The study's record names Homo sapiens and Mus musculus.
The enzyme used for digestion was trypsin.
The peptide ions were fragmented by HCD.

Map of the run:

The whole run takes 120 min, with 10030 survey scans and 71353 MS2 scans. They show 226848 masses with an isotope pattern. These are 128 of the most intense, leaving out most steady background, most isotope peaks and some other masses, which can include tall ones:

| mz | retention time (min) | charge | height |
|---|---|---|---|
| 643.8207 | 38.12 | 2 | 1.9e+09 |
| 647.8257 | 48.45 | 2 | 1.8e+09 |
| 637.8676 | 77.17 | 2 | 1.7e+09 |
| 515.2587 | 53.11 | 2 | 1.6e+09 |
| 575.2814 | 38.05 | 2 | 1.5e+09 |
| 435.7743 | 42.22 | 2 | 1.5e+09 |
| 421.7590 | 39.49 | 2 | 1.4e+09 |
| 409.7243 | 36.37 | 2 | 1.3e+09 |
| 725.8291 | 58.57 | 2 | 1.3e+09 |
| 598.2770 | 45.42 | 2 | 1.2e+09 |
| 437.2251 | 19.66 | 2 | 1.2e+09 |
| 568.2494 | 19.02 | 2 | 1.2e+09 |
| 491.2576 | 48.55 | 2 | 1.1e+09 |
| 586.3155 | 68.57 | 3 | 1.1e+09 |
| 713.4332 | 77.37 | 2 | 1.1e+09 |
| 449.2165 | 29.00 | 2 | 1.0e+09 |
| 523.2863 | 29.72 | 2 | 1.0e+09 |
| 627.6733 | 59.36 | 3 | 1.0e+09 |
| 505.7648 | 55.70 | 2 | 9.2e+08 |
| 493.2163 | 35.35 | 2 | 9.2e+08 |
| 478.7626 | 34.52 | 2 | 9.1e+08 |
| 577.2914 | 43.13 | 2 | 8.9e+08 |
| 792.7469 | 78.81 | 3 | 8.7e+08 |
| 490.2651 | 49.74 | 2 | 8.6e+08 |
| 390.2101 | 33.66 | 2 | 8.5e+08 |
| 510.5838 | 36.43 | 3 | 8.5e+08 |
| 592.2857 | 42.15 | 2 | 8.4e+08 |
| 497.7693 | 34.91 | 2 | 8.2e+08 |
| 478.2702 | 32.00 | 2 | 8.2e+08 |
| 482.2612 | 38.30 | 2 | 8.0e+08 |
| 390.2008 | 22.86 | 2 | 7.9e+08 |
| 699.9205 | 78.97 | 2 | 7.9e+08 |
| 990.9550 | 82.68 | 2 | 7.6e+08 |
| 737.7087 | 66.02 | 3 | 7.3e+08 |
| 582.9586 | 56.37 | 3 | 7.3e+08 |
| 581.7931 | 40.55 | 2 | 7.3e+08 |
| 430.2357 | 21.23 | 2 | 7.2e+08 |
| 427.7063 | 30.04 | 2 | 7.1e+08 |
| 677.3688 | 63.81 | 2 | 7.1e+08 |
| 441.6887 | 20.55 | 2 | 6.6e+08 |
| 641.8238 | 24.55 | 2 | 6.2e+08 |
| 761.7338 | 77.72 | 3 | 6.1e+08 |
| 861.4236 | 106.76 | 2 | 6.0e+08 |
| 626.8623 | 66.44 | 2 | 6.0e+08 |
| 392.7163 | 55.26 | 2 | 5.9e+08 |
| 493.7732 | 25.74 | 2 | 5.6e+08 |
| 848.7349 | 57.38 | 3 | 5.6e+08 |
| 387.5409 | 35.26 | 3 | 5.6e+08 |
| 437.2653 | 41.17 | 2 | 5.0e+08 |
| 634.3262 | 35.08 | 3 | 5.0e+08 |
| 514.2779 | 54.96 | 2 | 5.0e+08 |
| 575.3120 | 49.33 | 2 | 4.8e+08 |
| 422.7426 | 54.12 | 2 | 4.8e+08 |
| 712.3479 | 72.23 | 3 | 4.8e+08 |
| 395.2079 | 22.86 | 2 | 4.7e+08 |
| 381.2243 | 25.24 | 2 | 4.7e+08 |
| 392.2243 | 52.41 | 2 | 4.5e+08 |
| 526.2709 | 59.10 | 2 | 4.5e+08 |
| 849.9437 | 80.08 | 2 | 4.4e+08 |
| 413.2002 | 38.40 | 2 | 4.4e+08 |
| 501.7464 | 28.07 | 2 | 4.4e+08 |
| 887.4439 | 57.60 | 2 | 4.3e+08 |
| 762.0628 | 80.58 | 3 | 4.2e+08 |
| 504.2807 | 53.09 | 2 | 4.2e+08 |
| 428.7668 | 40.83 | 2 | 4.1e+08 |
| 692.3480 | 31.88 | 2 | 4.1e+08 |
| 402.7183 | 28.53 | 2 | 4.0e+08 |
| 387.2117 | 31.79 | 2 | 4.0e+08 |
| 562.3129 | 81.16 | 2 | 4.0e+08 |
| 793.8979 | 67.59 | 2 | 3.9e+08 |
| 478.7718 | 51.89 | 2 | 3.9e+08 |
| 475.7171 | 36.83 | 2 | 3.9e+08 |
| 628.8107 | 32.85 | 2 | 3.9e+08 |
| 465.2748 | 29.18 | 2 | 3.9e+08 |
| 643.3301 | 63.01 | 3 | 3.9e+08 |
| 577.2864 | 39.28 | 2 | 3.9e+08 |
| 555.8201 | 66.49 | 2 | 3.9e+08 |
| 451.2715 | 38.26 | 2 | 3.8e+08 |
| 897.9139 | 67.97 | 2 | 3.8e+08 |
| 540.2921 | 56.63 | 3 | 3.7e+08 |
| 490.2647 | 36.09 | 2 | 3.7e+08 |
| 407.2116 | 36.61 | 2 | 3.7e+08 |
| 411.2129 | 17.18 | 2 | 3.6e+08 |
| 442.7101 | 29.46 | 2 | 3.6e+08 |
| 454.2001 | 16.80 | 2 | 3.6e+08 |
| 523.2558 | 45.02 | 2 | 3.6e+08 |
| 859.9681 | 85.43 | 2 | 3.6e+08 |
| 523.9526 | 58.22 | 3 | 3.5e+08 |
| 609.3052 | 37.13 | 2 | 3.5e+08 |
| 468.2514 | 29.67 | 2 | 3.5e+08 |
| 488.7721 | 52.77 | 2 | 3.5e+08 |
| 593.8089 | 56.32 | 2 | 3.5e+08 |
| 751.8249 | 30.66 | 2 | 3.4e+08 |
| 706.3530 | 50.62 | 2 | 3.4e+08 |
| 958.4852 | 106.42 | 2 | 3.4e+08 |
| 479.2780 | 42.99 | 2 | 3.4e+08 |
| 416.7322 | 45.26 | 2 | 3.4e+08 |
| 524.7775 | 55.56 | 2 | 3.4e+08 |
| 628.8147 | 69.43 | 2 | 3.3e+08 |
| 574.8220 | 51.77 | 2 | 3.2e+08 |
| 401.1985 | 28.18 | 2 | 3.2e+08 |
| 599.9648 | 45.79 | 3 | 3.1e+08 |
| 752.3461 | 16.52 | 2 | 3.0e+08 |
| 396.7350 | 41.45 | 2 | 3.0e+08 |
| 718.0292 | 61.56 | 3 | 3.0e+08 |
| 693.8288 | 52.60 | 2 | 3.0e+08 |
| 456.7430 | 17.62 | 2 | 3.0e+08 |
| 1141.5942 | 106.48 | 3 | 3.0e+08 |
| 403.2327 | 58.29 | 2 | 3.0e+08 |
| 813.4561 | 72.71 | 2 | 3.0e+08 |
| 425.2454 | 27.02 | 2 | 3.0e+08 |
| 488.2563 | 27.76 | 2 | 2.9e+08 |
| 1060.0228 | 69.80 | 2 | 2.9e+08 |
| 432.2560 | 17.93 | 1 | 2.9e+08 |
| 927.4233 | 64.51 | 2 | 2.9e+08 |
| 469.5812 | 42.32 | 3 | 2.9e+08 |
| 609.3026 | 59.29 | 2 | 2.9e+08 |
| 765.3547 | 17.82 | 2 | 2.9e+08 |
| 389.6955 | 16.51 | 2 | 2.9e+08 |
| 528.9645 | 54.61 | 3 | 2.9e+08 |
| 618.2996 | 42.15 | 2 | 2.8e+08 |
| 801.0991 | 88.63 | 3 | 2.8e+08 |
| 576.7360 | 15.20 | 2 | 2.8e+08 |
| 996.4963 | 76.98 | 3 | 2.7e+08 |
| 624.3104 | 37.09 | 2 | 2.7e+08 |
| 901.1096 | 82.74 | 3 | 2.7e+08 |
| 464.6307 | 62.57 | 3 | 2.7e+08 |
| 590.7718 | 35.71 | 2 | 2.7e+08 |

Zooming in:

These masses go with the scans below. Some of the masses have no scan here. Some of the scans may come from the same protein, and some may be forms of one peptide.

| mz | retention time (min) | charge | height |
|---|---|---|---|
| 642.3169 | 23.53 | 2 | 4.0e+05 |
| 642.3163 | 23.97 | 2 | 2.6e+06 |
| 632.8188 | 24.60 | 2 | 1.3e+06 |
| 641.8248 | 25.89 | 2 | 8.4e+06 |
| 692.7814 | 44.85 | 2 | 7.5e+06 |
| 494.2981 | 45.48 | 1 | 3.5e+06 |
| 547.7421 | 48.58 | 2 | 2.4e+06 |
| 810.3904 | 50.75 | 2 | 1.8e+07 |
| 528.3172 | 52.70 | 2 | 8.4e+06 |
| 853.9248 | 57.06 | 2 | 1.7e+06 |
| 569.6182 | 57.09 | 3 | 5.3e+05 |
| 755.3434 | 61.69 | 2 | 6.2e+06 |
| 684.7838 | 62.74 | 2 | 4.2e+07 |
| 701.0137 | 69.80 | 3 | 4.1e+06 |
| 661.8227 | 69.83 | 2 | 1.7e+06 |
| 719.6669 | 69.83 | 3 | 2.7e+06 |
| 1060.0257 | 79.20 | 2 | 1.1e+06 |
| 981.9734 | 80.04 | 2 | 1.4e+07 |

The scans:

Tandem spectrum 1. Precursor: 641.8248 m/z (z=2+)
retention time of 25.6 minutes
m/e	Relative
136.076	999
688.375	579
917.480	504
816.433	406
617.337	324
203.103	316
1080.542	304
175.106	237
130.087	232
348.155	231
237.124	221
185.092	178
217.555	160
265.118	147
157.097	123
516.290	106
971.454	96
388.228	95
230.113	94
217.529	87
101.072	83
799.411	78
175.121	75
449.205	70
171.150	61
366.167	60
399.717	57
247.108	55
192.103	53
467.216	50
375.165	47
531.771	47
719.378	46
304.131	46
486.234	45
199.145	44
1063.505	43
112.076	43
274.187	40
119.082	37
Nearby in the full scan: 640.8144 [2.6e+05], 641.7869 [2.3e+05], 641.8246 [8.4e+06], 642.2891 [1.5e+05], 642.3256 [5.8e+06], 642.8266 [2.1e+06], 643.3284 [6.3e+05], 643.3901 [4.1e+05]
Explained peaks:
  175.121 y1 +R
  274.187 y2 +V
  388.228 y3 +N
  516.290 y4 +Q
  617.337 y5 +T
  688.375 y6 +A
  816.433 y7 +Q
  917.480 y8 +T
  1080.542 y9 +Y
  203.103 b2 +TT
  366.167 b3 +Y
  467.216 b4 +T
  799.411 y7-NH3
  399.717 y7-H2O^2
  531.771 y9-H2O^2
  185.092 b2-H2O
  348.155 b3-H2O
  449.205 b4-H2O
  175.106 a2
  230.113 int(TQ)
  237.124 int(TY-CO)
  247.108 int(TY-H2O)
  265.118 int(TY)
  101.072 imm Q
  136.076 imm Y
Rank 1: TTYTQATQNVR (confidence 99%)
Source protein: Pancreatic triacylglycerol lipase (Pnlip, Q6P8U6, Mus musculus)

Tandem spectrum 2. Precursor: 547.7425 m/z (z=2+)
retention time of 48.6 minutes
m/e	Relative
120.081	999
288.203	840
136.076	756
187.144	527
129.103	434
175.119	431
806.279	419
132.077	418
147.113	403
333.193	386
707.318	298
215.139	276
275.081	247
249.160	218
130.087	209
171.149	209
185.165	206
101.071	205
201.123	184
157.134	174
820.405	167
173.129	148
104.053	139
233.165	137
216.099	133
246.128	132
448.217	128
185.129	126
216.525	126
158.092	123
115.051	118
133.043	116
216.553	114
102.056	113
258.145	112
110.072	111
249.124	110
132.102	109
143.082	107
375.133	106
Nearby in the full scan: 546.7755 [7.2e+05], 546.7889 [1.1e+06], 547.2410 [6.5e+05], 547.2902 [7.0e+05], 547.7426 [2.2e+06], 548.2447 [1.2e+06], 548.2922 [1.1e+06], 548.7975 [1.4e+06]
Explained peaks:
  147.113 y1 +K
  333.193 y2 +W
  448.217 y3 +D
  707.318 y5 +C[+57.0215]V
  820.405 y6 +I
  275.081 b2 +NC[+57.0215]
  129.103 y1-H2O
  130.087 y1-NH3
  133.043 imm C(cam)
Rank 1: NC[+57.0215]IC[+57.0215]VDWK (confidence 99%)
Source protein: Pancreatic triacylglycerol lipase (Pnlip, Q6P8U6, Mus musculus) (or a close relative)

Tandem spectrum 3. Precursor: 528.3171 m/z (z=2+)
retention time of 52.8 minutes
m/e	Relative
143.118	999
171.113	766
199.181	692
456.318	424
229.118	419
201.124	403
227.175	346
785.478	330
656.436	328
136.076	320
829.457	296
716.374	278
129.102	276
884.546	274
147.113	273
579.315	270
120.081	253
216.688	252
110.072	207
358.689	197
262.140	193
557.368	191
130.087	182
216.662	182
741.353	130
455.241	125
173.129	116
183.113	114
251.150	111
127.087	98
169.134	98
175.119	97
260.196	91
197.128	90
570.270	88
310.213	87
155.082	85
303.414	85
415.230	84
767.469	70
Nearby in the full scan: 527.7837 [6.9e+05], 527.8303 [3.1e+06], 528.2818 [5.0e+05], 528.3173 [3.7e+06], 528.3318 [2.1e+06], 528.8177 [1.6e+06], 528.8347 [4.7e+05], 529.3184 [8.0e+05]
Explained peaks:
  147.113 y1 +K
  262.140 y2 +D
  579.315 y5 +GFI
  716.374 y6 +H
  358.689 y6^2
  829.457 y7 +I
  415.230 y7^2
  227.175 b2 +II
  129.102 y1-H2O
  130.087 y1-NH3
  199.181 a2
  455.241 int(IHGF)
  110.072 imm H
  120.081 imm F
Rank 1: IIIHGFIDK (confidence 99%)
Source protein: Pancreatic triacylglycerol lipase (Pnlip, Q6P8U6, Mus musculus)

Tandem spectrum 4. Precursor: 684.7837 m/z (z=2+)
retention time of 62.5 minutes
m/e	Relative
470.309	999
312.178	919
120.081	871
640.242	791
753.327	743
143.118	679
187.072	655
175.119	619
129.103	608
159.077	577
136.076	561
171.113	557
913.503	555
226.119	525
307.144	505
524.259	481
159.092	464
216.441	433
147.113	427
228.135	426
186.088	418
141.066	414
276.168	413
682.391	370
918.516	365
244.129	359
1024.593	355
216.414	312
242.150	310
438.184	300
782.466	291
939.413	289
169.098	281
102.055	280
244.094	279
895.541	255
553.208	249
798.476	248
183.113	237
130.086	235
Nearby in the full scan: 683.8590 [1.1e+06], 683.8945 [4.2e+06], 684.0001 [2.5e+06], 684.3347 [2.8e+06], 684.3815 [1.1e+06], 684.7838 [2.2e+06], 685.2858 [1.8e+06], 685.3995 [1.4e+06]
Explained peaks:
  147.113 y1 +K
  307.144 y2 +C[+57.0215]
  438.184 y3 +M
  553.208 y4 +D
  640.242 y5 +S
  753.327 y6 +L
  939.413 y7 +W
  187.072 b2 +GE
  129.103 y1-H2O
  130.086 y1-NH3
  159.077 a2
  102.055 imm E
  159.092 imm W
Rank 1: GEENWLSDMC[+57.0215]K (confidence 99%)
Source protein: Pancreatic triacylglycerol lipase (Pnlip, Q6P8U6, Mus musculus)

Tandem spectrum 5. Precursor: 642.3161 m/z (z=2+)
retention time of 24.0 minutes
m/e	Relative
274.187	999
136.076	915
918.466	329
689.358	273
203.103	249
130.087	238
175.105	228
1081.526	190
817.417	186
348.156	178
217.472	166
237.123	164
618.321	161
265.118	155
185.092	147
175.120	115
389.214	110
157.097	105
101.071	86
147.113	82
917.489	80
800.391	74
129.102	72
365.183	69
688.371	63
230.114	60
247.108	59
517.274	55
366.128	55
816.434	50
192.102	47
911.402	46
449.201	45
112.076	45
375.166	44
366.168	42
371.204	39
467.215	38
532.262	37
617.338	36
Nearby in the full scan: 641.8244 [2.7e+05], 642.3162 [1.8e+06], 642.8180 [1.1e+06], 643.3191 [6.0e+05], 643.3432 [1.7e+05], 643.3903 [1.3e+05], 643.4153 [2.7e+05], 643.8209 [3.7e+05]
Relative to scan 1, the neutral mass is about 0.98 Da heavier. Shared peaks include scan 1's b2, b3, b4, y1 and y2. Moved by the same mass: scan 1's y3 to 389.214, y4 to 517.274, y5 to 618.321, y6 to 689.358, y7 to 817.417.
Explained peaks:
  175.120 y1 +R
  274.187 y2 +V
  389.214 y3 +N[+0.9840]
  517.274 y4 +Q
  618.321 y5 +T
  689.358 y6 +A
  817.417 y7 +Q
  918.466 y8 +T
  1081.526 y9 +Y
  203.103 b2 +TT
  366.168 b3 +Y
  467.215 b4 +T
  371.204 y3-H2O
  800.391 y7-NH3
  532.262 y9-H2O^2
  185.092 b2-H2O
  348.156 b3-H2O
  449.201 b4-H2O
  230.114 int(TQ)
  237.123 int(TY-CO)
  247.108 int(TY-H2O)
  265.118 int(TY)
  101.071 imm Q
  136.076 imm Y
Rank 1: TTYTQATQN[+0.9840]VR (confidence 99%)
Source protein: Pancreatic triacylglycerol lipase (Pnlip, Q6P8U6, Mus musculus)

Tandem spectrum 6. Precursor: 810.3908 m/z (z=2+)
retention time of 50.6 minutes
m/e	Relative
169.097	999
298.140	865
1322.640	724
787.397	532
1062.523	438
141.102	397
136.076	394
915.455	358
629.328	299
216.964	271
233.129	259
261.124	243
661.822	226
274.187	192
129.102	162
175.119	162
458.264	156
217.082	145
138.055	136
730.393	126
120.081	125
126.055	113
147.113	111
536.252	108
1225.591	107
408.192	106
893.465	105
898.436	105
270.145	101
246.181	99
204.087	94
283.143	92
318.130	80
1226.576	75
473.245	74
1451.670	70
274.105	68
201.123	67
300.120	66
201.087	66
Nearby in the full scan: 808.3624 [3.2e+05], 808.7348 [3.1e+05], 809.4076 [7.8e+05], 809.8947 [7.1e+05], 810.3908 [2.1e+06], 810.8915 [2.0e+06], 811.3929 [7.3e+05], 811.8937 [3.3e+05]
Explained peaks:
  175.119 y1 +R
  274.187 y2 +V
  629.328 y5 +PEE
  787.397 y7 +GT
  915.455 y8 +Q
  1062.523 y9 +F
  1225.591 y10 +Y
  1322.640 y11 +P
  661.822 y11^2
  1451.670 y12 +E
  169.097 b2 +PA
  298.140 b3 +E
  898.436 y8-NH3
  141.102 a2
  270.145 a3
  201.087 int(AE)
  233.129 int(PY-CO)
  261.124 int(PY)
  408.192 int(PYF)
  536.252 int(PYFQ)
  120.081 imm F
  136.076 imm Y
Rank 1: PAEPYFQGTPEEVR (confidence 99%)
Source protein: Pancreatic triacylglycerol lipase (Pnlip, Q6P8U6, Mus musculus)

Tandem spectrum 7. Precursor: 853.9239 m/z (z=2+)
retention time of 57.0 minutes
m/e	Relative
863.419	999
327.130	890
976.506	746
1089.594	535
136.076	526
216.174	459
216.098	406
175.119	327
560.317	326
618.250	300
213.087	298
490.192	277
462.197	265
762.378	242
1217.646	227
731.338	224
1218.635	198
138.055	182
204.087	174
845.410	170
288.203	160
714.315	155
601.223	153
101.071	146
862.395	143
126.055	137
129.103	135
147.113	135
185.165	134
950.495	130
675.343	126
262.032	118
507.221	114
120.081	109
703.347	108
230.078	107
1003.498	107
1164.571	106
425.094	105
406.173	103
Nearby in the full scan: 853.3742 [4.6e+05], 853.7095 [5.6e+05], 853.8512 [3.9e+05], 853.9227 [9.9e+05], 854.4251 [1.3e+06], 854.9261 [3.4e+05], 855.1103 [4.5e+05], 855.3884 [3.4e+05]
Explained peaks:
  175.119 y1 +R
  288.203 y2 +I
  560.317 y5 +ASN
  675.343 y6 +D
  762.378 y7 +S
  863.419 y8 +T
  976.506 y9 +I
  1089.594 y10 +L
  1217.646 y11 +Q
  213.087 b2 +PD
  327.130 b3 +N
  490.192 b4 +Y
  618.250 b5 +Q
  731.338 b6 +L
  601.223 b5-NH3
  714.315 b6-NH3
  462.197 a4
  703.347 a6
  845.410 parent-NH3^2
  230.078 int(DN)
  406.173 int(NYQ)
  101.071 imm Q
  136.076 imm Y
Rank 1: PDNYQLITSDASNIR (confidence 99%)
Source protein: Pancreatic triacylglycerol lipase (Pnlip, Q6P8U6, Mus musculus)

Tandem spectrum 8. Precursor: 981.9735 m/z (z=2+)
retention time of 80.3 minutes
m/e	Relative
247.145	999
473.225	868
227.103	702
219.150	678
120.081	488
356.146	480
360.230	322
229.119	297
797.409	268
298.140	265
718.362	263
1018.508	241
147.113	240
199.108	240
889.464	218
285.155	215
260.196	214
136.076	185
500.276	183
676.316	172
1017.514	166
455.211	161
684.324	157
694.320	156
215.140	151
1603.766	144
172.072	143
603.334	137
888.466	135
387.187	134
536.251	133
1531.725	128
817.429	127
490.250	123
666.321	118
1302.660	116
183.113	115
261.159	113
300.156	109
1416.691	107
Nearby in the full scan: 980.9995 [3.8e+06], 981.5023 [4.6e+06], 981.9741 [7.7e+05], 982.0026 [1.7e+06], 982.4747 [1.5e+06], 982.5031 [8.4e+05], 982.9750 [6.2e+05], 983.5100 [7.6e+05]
Explained peaks:
  473.225 y4
  215.140 b2 +IT
  500.276 b5 +GLD
  797.409 b8 +PAE
  229.119 y2-H2O
  455.211 y4-H2O
  298.140 int(PAE)
  356.146 int(PEE)
  387.187 int(TGLD)
  536.251 int(PYFQ)
  694.320 int(PYFQGT)
  120.081 imm F
  136.076 imm Y
Rank 1: ITGLDPAEPYFQGTPEEV (confidence 60%)
Source protein: Pancreatic triacylglycerol lipase (Pnlip, Q6P8U6, Mus musculus), if the peptide is right

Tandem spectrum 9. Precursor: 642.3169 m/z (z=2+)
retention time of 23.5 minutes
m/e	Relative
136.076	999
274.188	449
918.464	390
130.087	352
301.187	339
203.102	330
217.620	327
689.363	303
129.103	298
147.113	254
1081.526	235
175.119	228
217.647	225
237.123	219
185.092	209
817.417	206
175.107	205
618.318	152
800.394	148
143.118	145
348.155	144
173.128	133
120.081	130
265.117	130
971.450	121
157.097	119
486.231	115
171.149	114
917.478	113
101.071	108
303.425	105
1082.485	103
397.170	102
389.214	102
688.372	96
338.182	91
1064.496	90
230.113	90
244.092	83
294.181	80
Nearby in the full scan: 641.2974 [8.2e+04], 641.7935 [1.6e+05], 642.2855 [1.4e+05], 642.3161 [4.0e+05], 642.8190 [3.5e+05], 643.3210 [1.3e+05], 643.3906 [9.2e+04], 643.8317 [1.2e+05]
The same precursor as scan 5. Recurring here: that scan's y1, y2, y3, y5, y6, y7, y8 and y9.
Explained peaks:
  175.119 y1 +R
  274.188 y2 +V
  389.214 y3 +N[+0.9840]
  618.318 y5 +TQ
  689.363 y6 +A
  817.417 y7 +Q
  918.464 y8 +T
  1081.526 y9 +Y
  203.102 b2 +TT
  800.394 y7-NH3
  1064.496 y9-NH3
  185.092 b2-H2O
  348.155 b3-H2O
  175.107 a2
  230.113 int(TQ)
  237.123 int(TY-CO)
  244.092 int(QN[+0.9840])
  265.117 int(TY)
  101.071 imm Q
  136.076 imm Y
Rank 1: TTYTQATQN[+0.9840]VR (confidence 99%)
Source protein: Pancreatic triacylglycerol lipase (Pnlip, Q6P8U6, Mus musculus)

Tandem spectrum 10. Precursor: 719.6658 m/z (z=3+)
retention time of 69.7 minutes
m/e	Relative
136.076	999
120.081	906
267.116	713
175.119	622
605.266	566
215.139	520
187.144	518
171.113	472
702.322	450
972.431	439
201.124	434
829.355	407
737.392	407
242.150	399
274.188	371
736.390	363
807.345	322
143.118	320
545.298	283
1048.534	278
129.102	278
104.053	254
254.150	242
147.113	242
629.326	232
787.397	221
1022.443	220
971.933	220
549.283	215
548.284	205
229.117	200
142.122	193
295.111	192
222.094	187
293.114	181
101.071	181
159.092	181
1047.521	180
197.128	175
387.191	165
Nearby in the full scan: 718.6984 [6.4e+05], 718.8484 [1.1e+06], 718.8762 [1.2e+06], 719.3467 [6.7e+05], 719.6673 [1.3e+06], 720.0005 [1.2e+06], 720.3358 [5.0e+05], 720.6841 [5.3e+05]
Explained peaks:
  175.119 y1 +R
  274.188 y2 +V
  629.326 y5 +PEE
  787.397 y7 +GT
  829.355 y14^2
  971.933 y17^2 +GLD
  1022.443 y18^2 +T
  215.139 b2 +IT
  197.128 b2-H2O
  254.150 b3-H2O
  187.144 a2
  143.118 int(GL-CO)
  171.113 int(GL)
  201.124 int(LD-CO)
  229.117 int(LD)
  387.191 int(TGLD)
  101.071 imm Q
  120.081 imm F
  136.076 imm Y
  972.431 y17^2 isotope
Rank 1: ITGLDPAEPYFQGTPEEVR + a calcium ion in place of two protons (+37.947 Da) (site open) (confidence 40%)
Source protein: Pancreatic triacylglycerol lipase (Pnlip, Q6P8U6, Mus musculus), if the peptide is right

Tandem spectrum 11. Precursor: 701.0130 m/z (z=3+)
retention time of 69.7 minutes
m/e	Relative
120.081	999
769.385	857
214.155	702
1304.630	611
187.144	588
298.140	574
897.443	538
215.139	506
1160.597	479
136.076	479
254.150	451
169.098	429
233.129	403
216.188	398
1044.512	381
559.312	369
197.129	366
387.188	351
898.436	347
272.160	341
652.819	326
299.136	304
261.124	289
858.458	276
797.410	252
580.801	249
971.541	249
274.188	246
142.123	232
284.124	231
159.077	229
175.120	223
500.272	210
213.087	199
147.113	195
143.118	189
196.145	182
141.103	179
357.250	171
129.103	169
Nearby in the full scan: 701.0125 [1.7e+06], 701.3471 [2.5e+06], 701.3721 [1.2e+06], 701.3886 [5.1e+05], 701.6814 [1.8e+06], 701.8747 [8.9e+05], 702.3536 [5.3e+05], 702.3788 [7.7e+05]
Explained peaks:
  175.120 y1 +R
  274.188 y2 +V
  769.385 y7
  897.443 y8 +Q
  1044.512 y9 +F
  1304.630 y11 +PY
  652.819 y11^2
  215.139 b2 +IT
  272.160 b3 +G
  500.272 b5 +LD
  797.410 b8 +PAE
  197.129 b2-H2O
  254.150 b3-H2O
  187.144 a2
  141.103 int(PA-CO)
  159.077 int(TG)
  169.098 int(PA)
  213.087 int(DP)
  233.129 int(PY-CO)
  261.124 int(PY)
  284.124 int(DPA)
  298.140 int(PAE)
  387.188 int(TGLD)
  120.081 imm F
  136.076 imm Y
Rank 1: ITGLDPAEPYFQGT[-18.0106]PEEVR (confidence 40%) or ITGLDPAEPYFQGTPE[-18.0106]EVR (confidence 25%) or ITGLDPAEPYFQGTPEE[-18.0106]VR (confidence 25%)
Source protein: Pancreatic triacylglycerol lipase (Pnlip, Q6P8U6, Mus musculus)

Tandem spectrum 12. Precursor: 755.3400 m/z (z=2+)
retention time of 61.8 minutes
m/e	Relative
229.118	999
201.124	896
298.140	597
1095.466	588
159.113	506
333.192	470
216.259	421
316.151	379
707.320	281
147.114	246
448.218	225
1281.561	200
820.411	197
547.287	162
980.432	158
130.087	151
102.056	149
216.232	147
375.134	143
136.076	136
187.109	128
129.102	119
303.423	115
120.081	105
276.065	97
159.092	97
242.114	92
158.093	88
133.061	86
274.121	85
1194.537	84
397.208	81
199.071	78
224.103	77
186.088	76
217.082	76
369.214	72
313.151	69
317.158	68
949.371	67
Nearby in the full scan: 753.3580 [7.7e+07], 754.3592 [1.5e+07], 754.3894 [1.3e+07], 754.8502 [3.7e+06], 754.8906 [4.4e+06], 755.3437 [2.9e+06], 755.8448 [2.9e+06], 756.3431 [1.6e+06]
Compared with scan 2, this peptide measures about 415.20 Da heavier. The peaks in common include scan 2's y1, y2, y3, y5 and y6.
Explained peaks:
  147.114 y1 +K
  333.192 y2 +W
  448.218 y3 +D
  547.287 y4 +V
  707.320 y5 +C[+57.0215]
  820.411 y6 +I
  980.432 y7 +C[+57.0215]
  1095.466 y8 +N[+0.9840]
  1194.537 y9 +V
  1281.561 y10 +S
  229.118 b2 +VE
  316.151 b3 +S
  129.102 y1-H2O
  130.087 y1-NH3
  298.140 b3-H2O
  397.208 b4-H2O
  201.124 a2
  159.113 int(SV-CO)
  187.109 int(SV)
  199.071 int(ES-H2O)
  217.082 int(ES)
  274.121 int(C[+57.0215]I)
  276.065 int(N[+0.9840]C[+57.0215])
  375.134 int(VN[+0.9840]C[+57.0215])
  102.056 imm E
  159.092 imm W
Rank 1: VESVN[+0.9840]C[+57.0215]IC[+57.0215]VDWK (confidence 99%)
Source protein: Pancreatic triacylglycerol lipase (Pnlip, Q6P8U6, Mus musculus)

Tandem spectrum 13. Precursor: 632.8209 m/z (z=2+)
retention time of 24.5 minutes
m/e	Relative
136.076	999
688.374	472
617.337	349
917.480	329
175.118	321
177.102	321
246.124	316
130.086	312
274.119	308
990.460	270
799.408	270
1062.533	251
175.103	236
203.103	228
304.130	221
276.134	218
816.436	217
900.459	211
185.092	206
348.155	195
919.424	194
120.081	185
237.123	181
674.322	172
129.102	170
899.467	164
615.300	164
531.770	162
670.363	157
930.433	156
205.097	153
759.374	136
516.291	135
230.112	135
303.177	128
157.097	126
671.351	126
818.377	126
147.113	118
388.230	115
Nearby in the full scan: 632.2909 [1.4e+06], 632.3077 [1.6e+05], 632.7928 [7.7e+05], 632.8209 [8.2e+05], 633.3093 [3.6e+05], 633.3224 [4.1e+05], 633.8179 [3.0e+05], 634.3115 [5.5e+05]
Relative to scan 1, the neutral mass is about 18.01 Da lighter. The peaks in common include that scan's b2, y1, y3, y4, y5, y6 and y7. Shifted by that mass: that scan's y8 to 899.467, y9 to 1062.533.
Explained peaks:
  175.118 y1 +R
  388.230 y3 +NV
  516.291 y4 +Q
  617.337 y5 +T
  688.374 y6 +A
  816.436 y7 +Q
  899.467 y8 +T[-18.0106]
  1062.533 y9 +Y
  531.770 y9^2
  203.103 b2 +TT
  670.363 y6-H2O
  671.351 y6-NH3
  799.408 y7-NH3
  185.092 b2-H2O
  348.155 b3-H2O
  230.112 int(TQ)
  136.076 imm Y
Rank 1: TTYT[-18.0106]QATQNVR (confidence 90%)
Source protein: Pancreatic triacylglycerol lipase (Pnlip, Q6P8U6, Mus musculus)

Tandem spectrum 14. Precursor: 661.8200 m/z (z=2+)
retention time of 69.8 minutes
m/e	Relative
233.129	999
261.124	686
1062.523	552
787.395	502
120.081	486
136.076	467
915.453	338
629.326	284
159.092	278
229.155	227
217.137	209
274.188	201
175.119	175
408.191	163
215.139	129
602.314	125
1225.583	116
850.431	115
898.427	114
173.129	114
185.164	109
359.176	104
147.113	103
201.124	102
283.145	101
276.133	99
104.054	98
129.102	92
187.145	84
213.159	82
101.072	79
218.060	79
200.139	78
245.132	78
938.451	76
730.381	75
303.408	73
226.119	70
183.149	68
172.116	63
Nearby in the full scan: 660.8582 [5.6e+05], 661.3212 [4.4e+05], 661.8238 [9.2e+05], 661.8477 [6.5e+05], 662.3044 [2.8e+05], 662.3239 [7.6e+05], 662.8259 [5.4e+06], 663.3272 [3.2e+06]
Against scan 6, this peptide measures about 297.14 Da lighter. Shared peaks include scan 6's y1, y2, y5, y7, y8, y9 and y10.
Explained peaks:
  175.119 y1 +R
  274.188 y2 +V
  629.326 y5 +PEE
  787.395 y7 +GT
  915.453 y8 +Q
  1062.523 y9 +F
  1225.583 y10 +Y
  261.124 b2 +PY
  408.191 b3 +F
  898.427 y8-NH3
  233.129 a2
  276.133 int(FQ)
  101.072 imm Q
  120.081 imm F
  136.076 imm Y
Rank 1: PYFQGTPEEVR (confidence 90%)
Source protein: Pancreatic triacylglycerol lipase (Pnlip, Q6P8U6, Mus musculus)

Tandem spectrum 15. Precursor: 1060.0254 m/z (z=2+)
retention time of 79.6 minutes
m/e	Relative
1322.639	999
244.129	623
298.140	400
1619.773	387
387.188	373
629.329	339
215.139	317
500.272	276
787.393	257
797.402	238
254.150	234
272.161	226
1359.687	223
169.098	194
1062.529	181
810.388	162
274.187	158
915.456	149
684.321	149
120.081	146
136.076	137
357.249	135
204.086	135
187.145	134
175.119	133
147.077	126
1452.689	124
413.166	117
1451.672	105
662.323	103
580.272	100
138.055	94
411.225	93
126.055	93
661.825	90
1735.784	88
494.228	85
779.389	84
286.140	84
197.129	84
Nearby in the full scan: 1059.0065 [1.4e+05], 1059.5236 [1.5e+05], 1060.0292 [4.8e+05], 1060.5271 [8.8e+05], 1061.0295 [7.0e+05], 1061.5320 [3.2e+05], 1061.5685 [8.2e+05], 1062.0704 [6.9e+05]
Against scan 6, the neutral mass is about 499.27 Da heavier. Shared peaks include that scan's y2, y5, y7, y8, y9, y11, y11^2 and y12. Shifted by that mass: that scan's b3 to 797.402 (b8 here).
Explained peaks:
  175.119 y1 +R
  274.187 y2 +V
  629.329 y5 +PEE
  787.393 y7 +GT
  915.456 y8 +Q
  1062.529 y9 +F
  1322.639 y11 +PY
  661.825 y11^2
  1451.672 y12 +E
  1619.773 y14 +PA
  810.388 y14^2
  215.139 b2 +IT
  272.161 b3 +G
  500.272 b5 +LD
  797.402 b8 +PAE
  197.129 b2-H2O
  254.150 b3-H2O
  779.389 b8-H2O
  187.145 a2
  169.098 int(PA)
  286.140 int(GLD)
  298.140 int(PAE)
  387.188 int(TGLD)
  413.166 int(DPAE)
  120.081 imm F
  136.076 imm Y
  662.323 y11^2 isotope
Rank 1: ITGLDPAEPYFQGTPEEVR (confidence 99%)
Source protein: Pancreatic triacylglycerol lipase (Pnlip, Q6P8U6, Mus musculus)

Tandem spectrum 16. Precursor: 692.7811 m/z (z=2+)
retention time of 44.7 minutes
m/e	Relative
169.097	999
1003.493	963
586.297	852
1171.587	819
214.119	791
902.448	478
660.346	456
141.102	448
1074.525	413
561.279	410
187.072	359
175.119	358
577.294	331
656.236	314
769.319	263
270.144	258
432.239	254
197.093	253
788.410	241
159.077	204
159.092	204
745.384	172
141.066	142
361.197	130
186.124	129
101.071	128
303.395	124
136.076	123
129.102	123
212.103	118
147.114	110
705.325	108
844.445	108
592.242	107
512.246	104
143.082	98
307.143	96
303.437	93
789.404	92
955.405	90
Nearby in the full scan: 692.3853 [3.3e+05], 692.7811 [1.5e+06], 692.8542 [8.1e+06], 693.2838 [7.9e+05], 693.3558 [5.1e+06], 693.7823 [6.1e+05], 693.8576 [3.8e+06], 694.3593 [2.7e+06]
Relative to scan 4, the neutral mass is about 15.99 Da heavier. Recurring here: that scan's b2, y1 and y2. Shifted by that mass: that scan's y5 to 656.236, y6 to 769.319, y7 to 955.405.
Explained peaks:
  147.114 y1 +K
  307.143 y2 +C[+57.0215]
  656.236 y5 +SDM[+15.9949]
  769.319 y6 +L
  955.405 y7 +W
  187.072 b2 +GE
  129.102 y1-H2O
  592.242 y5-CH4SO
  705.325 y6-CH4SO
  159.077 a2
  159.092 imm W
Rank 1: GEENWLSDM[+15.9949]C[+57.0215]K (confidence 90%)
Source protein: Pancreatic triacylglycerol lipase (Pnlip, Q6P8U6, Mus musculus)

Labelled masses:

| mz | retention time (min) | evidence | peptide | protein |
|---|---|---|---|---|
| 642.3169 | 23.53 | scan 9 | TTYTQATQN[+0.9840]VR | Pnlip |
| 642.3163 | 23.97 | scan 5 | TTYTQATQN[+0.9840]VR | Pnlip |
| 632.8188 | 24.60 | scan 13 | TTYT[-18.0106]QATQNVR | Pnlip |
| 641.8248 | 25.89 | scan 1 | TTYTQATQNVR | Pnlip |
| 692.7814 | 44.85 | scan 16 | GEENWLSDM[+15.9949]C[+57.0215]K | Pnlip |
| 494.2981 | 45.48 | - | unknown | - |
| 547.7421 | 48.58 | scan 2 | NC[+57.0215]IC[+57.0215]VDWK | Pnlip (or a close relative) |
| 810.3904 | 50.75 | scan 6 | PAEPYFQGTPEEVR | Pnlip |
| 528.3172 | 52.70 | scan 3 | IIIHGFIDK | Pnlip |
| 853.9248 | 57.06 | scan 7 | PDNYQLITSDASNIR | Pnlip |
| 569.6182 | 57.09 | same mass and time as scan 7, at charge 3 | PDNYQLITSDASNIR | Pnlip |
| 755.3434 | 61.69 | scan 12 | VESVN[+0.9840]C[+57.0215]IC[+57.0215]VDWK | Pnlip |
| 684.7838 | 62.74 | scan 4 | GEENWLSDMC[+57.0215]K | Pnlip |
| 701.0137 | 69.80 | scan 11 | ITGLDPAEPYFQGT[-18.0106]PEEVR (site uncertain) | Pnlip |
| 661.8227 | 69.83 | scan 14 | PYFQGTPEEVR | Pnlip |
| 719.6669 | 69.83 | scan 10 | ITGLDPAEPYFQGTPEEVR plus a calcium ion in place of two protons (+37.947 Da), site not determined (only a guess) | Pnlip, if the peptide is right |
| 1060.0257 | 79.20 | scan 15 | ITGLDPAEPYFQGTPEEVR | Pnlip |
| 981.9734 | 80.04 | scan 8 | ITGLDPAEPYFQGTPEEV (uncertain) | Pnlip, if the peptide is right |

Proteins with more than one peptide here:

- Scans 1, 2, 3, 4, 5, 6, 7, 9, 11, 12, 13, 14, 15 and 16: 9 peptides of Pancreatic triacylglycerol lipase (Pnlip, Q6P8U6, Mus musculus). These scans cover residues 63-77, 89-108, 113-124, 129-139 and 189-207 of its 465 residues. 1 of the peptides could also come from a close relative. Scans 8 and 10 may belong here too.